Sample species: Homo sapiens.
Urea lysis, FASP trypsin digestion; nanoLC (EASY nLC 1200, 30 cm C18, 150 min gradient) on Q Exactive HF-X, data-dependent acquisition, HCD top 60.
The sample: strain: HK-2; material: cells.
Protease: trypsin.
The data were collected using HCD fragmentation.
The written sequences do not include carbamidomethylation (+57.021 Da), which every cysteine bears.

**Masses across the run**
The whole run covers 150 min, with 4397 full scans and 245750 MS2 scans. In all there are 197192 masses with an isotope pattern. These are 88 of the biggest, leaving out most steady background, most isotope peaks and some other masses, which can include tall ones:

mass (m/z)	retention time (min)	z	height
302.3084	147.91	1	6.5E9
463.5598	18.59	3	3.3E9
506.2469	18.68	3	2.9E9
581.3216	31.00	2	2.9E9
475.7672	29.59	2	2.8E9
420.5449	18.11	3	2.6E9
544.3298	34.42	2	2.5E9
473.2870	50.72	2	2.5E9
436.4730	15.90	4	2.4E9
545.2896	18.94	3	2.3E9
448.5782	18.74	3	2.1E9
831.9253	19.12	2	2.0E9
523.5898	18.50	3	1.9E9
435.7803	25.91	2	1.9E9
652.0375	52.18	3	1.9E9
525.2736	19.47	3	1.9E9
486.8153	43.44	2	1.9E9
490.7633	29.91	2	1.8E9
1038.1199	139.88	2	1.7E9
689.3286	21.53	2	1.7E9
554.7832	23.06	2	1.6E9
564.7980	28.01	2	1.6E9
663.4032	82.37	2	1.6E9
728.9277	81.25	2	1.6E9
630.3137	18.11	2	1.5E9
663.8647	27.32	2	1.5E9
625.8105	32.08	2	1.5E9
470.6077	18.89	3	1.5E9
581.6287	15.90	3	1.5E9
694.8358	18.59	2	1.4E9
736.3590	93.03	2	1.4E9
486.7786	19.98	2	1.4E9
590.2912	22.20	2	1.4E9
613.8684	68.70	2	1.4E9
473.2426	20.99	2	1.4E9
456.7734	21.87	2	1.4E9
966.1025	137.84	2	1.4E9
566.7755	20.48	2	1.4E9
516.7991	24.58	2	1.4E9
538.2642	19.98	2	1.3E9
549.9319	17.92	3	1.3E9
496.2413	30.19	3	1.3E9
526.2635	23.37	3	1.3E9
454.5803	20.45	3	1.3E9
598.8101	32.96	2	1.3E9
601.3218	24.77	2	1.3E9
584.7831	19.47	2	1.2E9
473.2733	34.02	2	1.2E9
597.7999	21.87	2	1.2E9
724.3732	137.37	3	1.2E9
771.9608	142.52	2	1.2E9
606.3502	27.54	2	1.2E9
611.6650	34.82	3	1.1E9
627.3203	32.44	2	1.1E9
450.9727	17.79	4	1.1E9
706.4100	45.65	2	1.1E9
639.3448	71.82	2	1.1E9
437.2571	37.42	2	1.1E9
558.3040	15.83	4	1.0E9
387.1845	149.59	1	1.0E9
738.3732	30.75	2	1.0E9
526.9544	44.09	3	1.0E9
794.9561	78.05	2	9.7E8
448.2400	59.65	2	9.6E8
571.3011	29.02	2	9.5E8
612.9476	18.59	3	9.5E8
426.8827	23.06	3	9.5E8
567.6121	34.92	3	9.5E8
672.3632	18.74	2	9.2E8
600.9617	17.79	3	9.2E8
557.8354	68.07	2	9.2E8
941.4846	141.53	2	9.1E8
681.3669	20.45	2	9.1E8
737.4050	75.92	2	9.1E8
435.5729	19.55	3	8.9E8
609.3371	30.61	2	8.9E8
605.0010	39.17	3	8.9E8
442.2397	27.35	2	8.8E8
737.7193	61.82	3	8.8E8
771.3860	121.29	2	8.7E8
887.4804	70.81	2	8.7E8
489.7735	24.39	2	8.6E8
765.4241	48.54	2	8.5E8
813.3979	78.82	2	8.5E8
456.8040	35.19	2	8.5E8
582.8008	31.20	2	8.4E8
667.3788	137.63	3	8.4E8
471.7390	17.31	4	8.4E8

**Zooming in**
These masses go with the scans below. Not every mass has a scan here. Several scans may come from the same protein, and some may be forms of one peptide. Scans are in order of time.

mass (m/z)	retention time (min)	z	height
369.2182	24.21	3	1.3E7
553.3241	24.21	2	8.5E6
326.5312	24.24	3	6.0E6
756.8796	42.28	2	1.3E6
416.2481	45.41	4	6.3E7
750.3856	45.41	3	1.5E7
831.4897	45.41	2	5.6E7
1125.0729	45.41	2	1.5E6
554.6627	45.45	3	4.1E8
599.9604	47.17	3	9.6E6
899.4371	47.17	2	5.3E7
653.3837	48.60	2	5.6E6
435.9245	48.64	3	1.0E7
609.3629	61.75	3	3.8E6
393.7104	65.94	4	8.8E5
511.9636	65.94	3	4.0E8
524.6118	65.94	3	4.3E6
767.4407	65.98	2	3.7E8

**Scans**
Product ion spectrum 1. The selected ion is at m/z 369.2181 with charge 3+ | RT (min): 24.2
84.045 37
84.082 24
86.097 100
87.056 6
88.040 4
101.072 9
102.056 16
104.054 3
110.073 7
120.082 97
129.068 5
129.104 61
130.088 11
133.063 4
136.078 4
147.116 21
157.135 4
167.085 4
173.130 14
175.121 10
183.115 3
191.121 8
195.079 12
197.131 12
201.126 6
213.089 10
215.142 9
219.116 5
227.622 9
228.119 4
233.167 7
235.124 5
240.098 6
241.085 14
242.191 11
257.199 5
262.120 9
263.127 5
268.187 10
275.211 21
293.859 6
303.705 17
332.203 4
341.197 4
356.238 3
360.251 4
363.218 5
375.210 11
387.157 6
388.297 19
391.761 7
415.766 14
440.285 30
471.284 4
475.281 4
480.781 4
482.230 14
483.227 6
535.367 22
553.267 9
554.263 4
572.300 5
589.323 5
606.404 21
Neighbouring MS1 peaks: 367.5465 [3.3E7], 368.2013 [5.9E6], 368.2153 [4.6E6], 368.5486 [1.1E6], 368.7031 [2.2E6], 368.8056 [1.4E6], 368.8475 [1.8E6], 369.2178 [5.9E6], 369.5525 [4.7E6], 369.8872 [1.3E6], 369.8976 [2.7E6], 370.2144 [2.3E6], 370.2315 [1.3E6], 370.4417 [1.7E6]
Matched peaks: 147.12 (y1), 275.21 (y2), 388.30 (y3), 535.37 (y4), 268.19 (y4²⁺), 606.40 (y5), 303.71 (y5²⁺), 360.25 (y6²⁺), 387.16 (b3), 129.10 (y1-H2O), 130.09 (y1-NH3), 257.20 (y2-H2O), 415.77 (y7-H2O²⁺), 480.78 (y8-NH3²⁺), 240.10 (b2-H2O), 241.09 (b2-NH3), 482.23 (b4-H2O), 553.27 (b5-H2O), 101.07 (a1), 363.22 (precursor-H2O³⁺), 191.12 (AF-CO internal), 219.12 (AF internal), 242.19 (LK internal), 332.20 (IAF internal), 84.05 (E-H2O immonium), 84.08 (K-NH3 immonium), 86.10 (L/I immonium), 102.06 (E immonium), 120.08 (F immonium)
Proposed peptide: QEEIAFLKK
Match confidence: very strong

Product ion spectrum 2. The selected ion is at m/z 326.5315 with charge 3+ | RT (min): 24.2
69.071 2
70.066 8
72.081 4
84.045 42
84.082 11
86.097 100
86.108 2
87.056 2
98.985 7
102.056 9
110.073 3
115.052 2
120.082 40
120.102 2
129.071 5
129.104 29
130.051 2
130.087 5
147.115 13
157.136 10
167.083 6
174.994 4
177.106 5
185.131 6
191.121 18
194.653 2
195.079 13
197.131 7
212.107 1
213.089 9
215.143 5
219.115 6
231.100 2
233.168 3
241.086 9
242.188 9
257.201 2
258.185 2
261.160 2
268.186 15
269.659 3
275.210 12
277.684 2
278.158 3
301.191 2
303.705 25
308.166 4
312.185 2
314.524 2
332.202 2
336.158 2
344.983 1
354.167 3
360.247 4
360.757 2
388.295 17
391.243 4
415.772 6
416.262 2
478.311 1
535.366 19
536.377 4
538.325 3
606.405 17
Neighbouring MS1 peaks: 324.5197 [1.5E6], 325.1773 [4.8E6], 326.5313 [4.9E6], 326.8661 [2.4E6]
Relative to scan 1, the neutral mass is about 128.06 Da lighter. The two peak together, so the shorter may have broken off the longer in the ion source. Recurring here: scan 1's y1, y2, y3, y4, y4²⁺, y5, y5²⁺ and y6²⁺.
Matched peaks: 147.12 (y1), 275.21 (y2), 388.30 (y3), 194.65 (y3²⁺), 535.37 (y4), 268.19 (y4²⁺), 606.41 (y5), 303.71 (y5²⁺), 360.25 (y6²⁺), 129.10 (y1-H2O), 130.09 (y1-NH3), 257.20 (y2-H2O), 258.19 (y2-NH3), 416.26 (y7-NH3²⁺), 241.09 (b2-H2O), 354.17 (b3-H2O), 102.06 (a1), 231.10 (a2), 157.14 (IA-CO internal), 185.13 (IA internal), 191.12 (AF-CO internal), 219.12 (AF internal), 233.17 (FL-CO internal), 242.19 (LK internal), 261.16 (FL internal), 332.20 (IAF internal), 84.05 (E-H2O immonium), 84.08 (K-NH3 immonium), 86.10 (L/I immonium), 120.08 (F immonium)
Proposed peptide: EEIAFLKK
Match confidence: very strong

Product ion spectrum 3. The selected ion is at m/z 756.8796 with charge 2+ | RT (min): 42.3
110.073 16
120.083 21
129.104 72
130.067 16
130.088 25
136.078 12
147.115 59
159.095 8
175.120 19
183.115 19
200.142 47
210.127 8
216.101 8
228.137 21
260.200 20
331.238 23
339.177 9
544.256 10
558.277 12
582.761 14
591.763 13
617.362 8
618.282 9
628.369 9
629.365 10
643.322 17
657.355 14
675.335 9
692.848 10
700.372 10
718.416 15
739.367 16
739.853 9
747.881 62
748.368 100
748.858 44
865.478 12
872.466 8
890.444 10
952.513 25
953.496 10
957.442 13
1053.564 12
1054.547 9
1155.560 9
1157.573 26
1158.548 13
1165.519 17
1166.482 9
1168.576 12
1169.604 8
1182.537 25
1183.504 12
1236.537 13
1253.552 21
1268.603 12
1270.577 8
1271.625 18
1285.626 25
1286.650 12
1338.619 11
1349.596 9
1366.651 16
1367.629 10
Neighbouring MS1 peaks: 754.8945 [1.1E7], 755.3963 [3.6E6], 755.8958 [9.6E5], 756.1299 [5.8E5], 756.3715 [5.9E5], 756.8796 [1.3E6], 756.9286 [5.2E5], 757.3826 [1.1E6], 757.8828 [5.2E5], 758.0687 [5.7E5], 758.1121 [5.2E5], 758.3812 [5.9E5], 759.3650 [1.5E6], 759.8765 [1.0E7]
Matched peaks: 147.12 (y1), 260.20 (y2), 331.24 (y3), 957.44 (y8), 1157.57 (y10), 1285.63 (y11), 692.85 (y12²⁺), 228.14 (b2), 1253.55 (b11), 1366.65 (b12), 129.10 (y1-H2O), 130.09 (y1-NH3), 1268.60 (y11-NH3), 210.13 (b2-H2O), 1236.54 (b11-NH3), 200.14 (a2), 747.88 (precursor-H2O²⁺), 748.37 (precursor-NH3²⁺)
Proposed peptide: QVQSLTCEVDALK with a sodium ion in place of a proton (+21.982 Da) (unlocalised)
Match confidence: strong

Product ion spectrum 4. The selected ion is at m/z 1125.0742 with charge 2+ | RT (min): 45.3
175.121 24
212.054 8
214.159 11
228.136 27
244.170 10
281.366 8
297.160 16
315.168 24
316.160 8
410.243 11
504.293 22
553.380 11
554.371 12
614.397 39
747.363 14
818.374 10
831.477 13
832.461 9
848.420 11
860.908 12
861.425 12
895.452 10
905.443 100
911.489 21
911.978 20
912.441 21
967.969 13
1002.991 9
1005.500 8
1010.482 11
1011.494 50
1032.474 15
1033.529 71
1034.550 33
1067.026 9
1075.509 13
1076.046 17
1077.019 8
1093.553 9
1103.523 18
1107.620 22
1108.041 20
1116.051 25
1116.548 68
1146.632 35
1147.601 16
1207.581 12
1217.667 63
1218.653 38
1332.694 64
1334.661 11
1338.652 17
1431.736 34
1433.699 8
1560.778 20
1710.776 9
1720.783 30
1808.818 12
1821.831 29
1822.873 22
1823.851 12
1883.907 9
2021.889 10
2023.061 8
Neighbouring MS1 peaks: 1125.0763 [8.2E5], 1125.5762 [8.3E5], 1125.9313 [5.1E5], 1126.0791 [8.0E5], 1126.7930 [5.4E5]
Matched peaks: 175.12 (y1), 747.36 (y6), 848.42 (y7), 905.44 (y8), 1033.53 (y9), 1146.63 (y10), 1217.67 (y11), 1332.69 (y12), 1431.74 (y13), 1560.78 (y14), 860.91 (y15²⁺), 1821.83 (y16), 967.97 (y17²⁺), 1011.49 (y18²⁺), 1075.51 (y19²⁺), 228.14 (b2), 315.17 (b3), 818.37 (b7), 1032.47 (b9), 1103.52 (b10), 1002.99 (y18-NH3²⁺), 1067.03 (y19-NH3²⁺), 297.16 (b3-H2O), 410.24 (b4-H2O), 1116.05 (precursor-H2O²⁺), 1116.55 (precursor-NH3²⁺)
Proposed peptide: VQSLTCEVDALKGTNESLER
Match confidence: very strong

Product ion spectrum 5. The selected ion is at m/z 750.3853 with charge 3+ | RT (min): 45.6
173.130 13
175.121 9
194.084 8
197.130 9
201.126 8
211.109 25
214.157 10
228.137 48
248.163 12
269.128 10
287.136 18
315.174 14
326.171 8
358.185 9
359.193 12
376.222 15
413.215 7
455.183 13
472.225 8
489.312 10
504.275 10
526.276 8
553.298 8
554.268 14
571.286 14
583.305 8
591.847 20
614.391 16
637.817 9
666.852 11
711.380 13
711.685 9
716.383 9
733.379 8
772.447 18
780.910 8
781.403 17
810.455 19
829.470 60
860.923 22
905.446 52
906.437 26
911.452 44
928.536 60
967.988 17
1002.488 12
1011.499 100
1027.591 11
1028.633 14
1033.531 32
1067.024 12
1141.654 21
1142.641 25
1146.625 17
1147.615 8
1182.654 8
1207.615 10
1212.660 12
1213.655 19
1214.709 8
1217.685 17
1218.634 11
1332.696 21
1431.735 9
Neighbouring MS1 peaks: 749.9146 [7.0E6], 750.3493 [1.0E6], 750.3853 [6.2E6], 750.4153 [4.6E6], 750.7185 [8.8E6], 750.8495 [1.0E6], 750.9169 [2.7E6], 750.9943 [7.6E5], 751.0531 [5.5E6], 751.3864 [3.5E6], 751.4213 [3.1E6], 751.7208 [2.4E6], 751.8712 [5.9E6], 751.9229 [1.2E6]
Same neutral mass as scan 4, at another charge and at about the same time. Shared peaks include scan 4's y9, y10, y11, y12, y13, y15²⁺, y17²⁺ and y18²⁺.
Matched peaks: 175.12 (y1), 504.28 (y4), 905.45 (y8), 1033.53 (y9), 1146.63 (y10), 1217.69 (y11), 1332.70 (y12), 666.85 (y12²⁺), 1431.74 (y13), 716.38 (y13²⁺), 780.91 (y14²⁺), 860.92 (y15²⁺), 911.45 (y16²⁺), 967.99 (y17²⁺), 1011.50 (y18²⁺), 228.14 (b2), 315.17 (b3), 287.14 (y2-NH3), 1002.49 (y18-H2O²⁺), 1067.02 (y19-NH3²⁺), 211.11 (b2-NH3), 173.13 (SL-CO internal), 201.13 (SL internal)
Proposed peptide: VQSLTCEVDALKGTNESLER
Match confidence: very strong

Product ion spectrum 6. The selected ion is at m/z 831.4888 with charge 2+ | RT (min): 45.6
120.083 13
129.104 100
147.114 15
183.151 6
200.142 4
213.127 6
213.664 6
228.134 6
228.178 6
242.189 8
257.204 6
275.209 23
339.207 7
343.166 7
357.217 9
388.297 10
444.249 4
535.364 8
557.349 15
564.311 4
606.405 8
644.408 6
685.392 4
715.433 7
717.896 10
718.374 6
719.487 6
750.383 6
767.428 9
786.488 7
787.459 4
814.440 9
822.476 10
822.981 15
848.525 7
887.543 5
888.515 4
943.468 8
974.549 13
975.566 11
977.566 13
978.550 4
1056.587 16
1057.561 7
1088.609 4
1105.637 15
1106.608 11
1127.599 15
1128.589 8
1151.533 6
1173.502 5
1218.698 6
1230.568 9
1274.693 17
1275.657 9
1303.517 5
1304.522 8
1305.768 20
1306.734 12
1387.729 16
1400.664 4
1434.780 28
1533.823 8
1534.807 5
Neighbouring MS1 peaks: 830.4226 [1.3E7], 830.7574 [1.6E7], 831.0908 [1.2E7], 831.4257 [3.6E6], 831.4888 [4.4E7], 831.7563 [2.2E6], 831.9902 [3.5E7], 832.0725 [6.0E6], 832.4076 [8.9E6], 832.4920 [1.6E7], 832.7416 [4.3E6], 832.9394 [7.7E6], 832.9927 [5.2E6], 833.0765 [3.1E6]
Against scan 1, this peptide measures about 556.33 Da heavier. The peaks in common include that scan's y1, y2, y3, y4 and y5. Moved by the same mass: scan 1's b3 to 943.47 (b8 here).
Matched peaks: 147.11 (y1), 275.21 (y2), 388.30 (y3), 535.36 (y4), 606.41 (y5), 719.49 (y6), 848.53 (y7), 977.57 (y8), 1105.64 (y9), 1218.70 (y10), 1305.77 (y11), 1434.78 (y12), 717.90 (y12²⁺), 1533.82 (y13), 767.43 (y13²⁺), 357.22 (b3), 444.25 (b4), 685.39 (b6), 814.44 (b7), 943.47 (b8), 1127.60 (b10), 564.31 (b10²⁺), 1274.69 (b11), 1387.73 (b12), 129.10 (y1-H2O), 1088.61 (y9-NH3), 339.21 (b3-H2O), 822.48 (precursor-H2O²⁺), 822.98 (precursor-NH3²⁺), 120.08 (F immonium)
Proposed peptide: KVESLQEEIAFLKK
Match confidence: very strong

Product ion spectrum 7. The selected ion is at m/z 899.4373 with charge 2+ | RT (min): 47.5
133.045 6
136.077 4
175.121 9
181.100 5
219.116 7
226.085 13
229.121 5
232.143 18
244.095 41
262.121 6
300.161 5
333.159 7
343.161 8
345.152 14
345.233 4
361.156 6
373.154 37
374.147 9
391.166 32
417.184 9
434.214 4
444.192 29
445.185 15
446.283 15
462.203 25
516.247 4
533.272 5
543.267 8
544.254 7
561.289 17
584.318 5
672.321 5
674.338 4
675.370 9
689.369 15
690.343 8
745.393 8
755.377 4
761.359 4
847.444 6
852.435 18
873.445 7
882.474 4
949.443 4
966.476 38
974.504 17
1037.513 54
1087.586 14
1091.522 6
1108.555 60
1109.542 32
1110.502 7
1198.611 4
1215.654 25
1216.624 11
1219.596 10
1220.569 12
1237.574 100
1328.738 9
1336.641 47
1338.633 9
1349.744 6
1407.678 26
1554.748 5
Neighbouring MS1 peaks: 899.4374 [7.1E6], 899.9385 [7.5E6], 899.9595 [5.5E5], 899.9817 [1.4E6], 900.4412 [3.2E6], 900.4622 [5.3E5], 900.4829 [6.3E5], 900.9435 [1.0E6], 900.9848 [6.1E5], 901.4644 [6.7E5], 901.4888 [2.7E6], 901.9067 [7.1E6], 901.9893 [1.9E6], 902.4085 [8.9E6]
Matched peaks: 175.12 (y1), 232.14 (y2), 345.23 (y3), 446.28 (y4), 561.29 (y5), 689.37 (y6), 852.44 (y7), 966.48 (y8), 1037.51 (y9), 1108.56 (y10), 1237.57 (y11), 1336.64 (y12), 1407.68 (y13), 1554.75 (y14), 244.10 (b2), 391.17 (b3), 462.20 (b4), 761.36 (b7), 672.32 (y6-NH3), 949.44 (y8-NH3), 1091.52 (y10-NH3), 1219.60 (y11-H2O), 1220.57 (y11-NH3), 226.09 (b2-H2O), 373.15 (b3-H2O), 444.19 (b4-H2O), 445.19 (b4-NH3), 543.27 (b5-H2O), 544.25 (b5-NH3), 219.12 (FA internal), 229.12 (VE internal), 262.12 (NF internal), 300.16 (AVE internal), 333.16 (NFA internal), 136.08 (Y immonium)
Proposed peptide: ENFAVEAANYQDTIGR
Match confidence: very strong

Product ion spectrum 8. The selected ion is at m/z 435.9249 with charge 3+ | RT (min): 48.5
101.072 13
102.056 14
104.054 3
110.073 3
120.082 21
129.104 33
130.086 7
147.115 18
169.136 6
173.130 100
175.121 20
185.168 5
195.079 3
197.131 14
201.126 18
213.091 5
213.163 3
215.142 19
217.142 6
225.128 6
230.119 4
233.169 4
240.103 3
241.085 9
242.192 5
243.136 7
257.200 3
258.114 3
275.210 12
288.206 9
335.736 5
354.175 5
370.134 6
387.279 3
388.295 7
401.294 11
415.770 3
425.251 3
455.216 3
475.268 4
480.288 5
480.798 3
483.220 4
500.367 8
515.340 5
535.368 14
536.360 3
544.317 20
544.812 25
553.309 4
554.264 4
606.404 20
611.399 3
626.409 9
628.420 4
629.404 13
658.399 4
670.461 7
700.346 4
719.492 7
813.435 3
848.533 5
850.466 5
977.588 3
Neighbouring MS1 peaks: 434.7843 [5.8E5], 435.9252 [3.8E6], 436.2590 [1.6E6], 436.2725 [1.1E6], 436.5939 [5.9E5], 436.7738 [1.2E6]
Against scan 1, this peptide measures about 200.12 Da heavier. The peaks in common include scan 1's y1, y2, y3, y4 and y5.
Matched peaks: 147.12 (y1), 275.21 (y2), 388.30 (y3), 535.37 (y4), 606.40 (y5), 719.49 (y6), 848.53 (y7), 977.59 (y8), 201.13 (b2), 129.10 (y1-H2O), 130.09 (y1-NH3), 257.20 (y2-H2O), 415.77 (y7-H2O²⁺), 480.29 (y8-H2O²⁺), 544.32 (y9-H2O²⁺), 544.81 (y9-NH3²⁺), 173.13 (a2), 215.14 (EI-CO internal), 225.13 (EI-H2O internal), 243.14 (EI internal), 101.07 (Q immonium), 102.06 (E immonium), 120.08 (F immonium)
Proposed peptide: SLQEEIAFLKK
Match confidence: very strong

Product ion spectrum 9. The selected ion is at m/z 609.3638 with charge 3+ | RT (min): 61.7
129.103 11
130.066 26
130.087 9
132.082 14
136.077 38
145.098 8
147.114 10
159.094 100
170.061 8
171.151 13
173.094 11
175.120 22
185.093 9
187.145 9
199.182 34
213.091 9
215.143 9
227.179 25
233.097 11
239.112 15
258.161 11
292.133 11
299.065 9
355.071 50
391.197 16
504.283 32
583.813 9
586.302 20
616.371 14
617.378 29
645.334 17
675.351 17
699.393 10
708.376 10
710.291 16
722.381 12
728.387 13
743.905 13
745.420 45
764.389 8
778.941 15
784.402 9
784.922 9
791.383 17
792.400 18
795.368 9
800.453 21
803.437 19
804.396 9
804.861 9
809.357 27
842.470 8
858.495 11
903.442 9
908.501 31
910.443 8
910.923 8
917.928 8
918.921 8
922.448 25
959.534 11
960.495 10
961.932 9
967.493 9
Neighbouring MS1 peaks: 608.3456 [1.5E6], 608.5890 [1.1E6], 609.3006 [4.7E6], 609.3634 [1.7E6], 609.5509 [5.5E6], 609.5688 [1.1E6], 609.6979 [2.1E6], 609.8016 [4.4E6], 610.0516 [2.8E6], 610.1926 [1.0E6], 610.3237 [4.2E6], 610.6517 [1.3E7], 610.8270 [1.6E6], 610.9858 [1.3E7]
Matched peaks: 175.12 (y1), 675.35 (y6), 803.44 (y7), 708.38 (y12²⁺), 743.91 (y13²⁺), 800.45 (y14²⁺), 227.18 (b2), 199.18 (a2)
Proposed peptide: ILLAELEQLKGQGK[Carbamyl]SR
Match confidence: very weak

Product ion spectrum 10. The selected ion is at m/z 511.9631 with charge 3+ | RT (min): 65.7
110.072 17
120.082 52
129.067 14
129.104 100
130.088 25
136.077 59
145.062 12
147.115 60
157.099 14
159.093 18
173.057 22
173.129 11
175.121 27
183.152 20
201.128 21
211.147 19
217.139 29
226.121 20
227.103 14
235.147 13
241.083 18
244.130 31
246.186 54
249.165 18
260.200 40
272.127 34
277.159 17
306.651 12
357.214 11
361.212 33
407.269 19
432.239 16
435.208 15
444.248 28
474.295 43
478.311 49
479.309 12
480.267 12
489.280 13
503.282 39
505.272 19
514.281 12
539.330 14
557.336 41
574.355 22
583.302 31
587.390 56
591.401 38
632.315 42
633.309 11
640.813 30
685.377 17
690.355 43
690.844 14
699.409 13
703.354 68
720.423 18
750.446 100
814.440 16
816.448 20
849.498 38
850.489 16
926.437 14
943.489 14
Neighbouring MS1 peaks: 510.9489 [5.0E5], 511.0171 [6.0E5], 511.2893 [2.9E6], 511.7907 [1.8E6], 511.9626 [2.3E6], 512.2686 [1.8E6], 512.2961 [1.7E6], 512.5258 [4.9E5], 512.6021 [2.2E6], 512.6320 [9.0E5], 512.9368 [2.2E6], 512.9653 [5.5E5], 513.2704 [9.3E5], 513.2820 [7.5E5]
Compared with scan 6, this peptide measures about 128.10 Da lighter. Shared peaks include that scan's b3, b4, b6, b7, b8 and y1. Shifted by that mass: that scan's y3 to 260.20 (y2 here), y4 to 407.27 (y3 here), y5 to 478.31 (y4 here), y6 to 591.40 (y5 here), y7 to 720.42 (y6 here).
Matched peaks: 147.12 (y1), 260.20 (y2), 407.27 (y3), 478.31 (y4), 591.40 (y5), 720.42 (y6), 849.50 (y7), 489.28 (y8²⁺), 357.21 (b3), 444.25 (b4), 557.34 (b5), 685.38 (b6), 814.44 (b7), 943.49 (b8), 129.10 (y1-H2O), 130.09 (y1-NH3), 574.36 (y5-NH3), 480.27 (y8-H2O²⁺), 211.15 (b2-NH3), 539.33 (b5-H2O), 926.44 (b8-NH3), 120.08 (F immonium)
Proposed peptide: KVESLQEEIAFLK
Match confidence: very strong

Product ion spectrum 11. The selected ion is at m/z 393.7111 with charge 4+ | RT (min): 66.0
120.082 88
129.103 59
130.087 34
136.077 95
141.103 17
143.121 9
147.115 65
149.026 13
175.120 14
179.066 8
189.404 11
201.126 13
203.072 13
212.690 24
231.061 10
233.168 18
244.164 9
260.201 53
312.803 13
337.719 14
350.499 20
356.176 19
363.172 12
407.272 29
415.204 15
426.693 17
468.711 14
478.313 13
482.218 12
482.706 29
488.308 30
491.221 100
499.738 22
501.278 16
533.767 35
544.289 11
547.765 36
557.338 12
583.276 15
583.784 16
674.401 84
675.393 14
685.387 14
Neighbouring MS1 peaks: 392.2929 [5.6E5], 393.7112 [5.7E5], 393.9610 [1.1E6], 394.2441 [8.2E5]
Compared with scan 10, the neutral mass is about 37.95 Da heavier. Recurring here: scan 10's b5, b6, y1, y2, y3 and y4.
Matched peaks: 147.12 (y1), 260.20 (y2), 407.27 (y3), 478.31 (y4), 557.34 (b5), 685.39 (b6), 426.69 (b7²⁺), 491.22 (b8²⁺), 547.77 (b9²⁺), 583.28 (b10²⁺), 129.10 (y1-H2O), 130.09 (y1-NH3), 499.74 (y8-NH3²⁺), 482.22 (b8-H2O²⁺), 482.71 (b8-NH3²⁺), 201.13 (SL internal), 120.08 (F immonium)
Proposed peptide: KVESLQEEIAFLK and a calcium ion in place of two protons (+37.947 Da), position not fixed by the fragments
Match confidence: strong

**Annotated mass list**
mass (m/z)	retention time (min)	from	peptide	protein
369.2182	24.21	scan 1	QEEIAFLKK	VIM
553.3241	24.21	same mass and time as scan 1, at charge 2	QEEIAFLKK	VIM
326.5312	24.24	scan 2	EEIAFLKK	VIM (or a close relative)
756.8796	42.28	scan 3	QVQSLTCEVDALK + a sodium ion in place of a proton (+21.982 Da) (site open)	VIM
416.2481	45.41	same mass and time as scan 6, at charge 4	KVESLQEEIAFLKK	VIM
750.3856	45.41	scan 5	VQSLTCEVDALKGTNESLER	VIM
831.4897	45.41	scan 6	KVESLQEEIAFLKK	VIM
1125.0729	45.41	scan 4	VQSLTCEVDALKGTNESLER	VIM
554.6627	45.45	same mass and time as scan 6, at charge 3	KVESLQEEIAFLKK	VIM
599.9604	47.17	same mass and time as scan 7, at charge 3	ENFAVEAANYQDTIGR	VIM
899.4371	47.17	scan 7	ENFAVEAANYQDTIGR	VIM
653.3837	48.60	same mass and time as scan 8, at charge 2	SLQEEIAFLKK	VIM
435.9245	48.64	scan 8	SLQEEIAFLKK	VIM
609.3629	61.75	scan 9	ILLAELEQLKGQGK[Carbamyl]SR (only a guess)	VIM, if the peptide is right
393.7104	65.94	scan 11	KVESLQEEIAFLK with a calcium ion in place of two protons (+37.947 Da); the site is not settled	VIM
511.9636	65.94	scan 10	KVESLQEEIAFLK	VIM
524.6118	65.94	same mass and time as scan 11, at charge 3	KVESLQEEIAFLK with a calcium ion in place of two protons (+37.947 Da) (unlocalised)	VIM
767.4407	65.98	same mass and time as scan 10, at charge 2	KVESLQEEIAFLK	VIM

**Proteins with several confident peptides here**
- Scans 1, 2, 3, 4, 5, 6, 7, 8, 10 and 11: 8 peptides of Vimentin (VIM, P08670). These scans cover residues 223-236, 322-342 and 349-364 of its 466 residues. 1 of the peptides could also come from a close relative. Scan 9 may belong here too.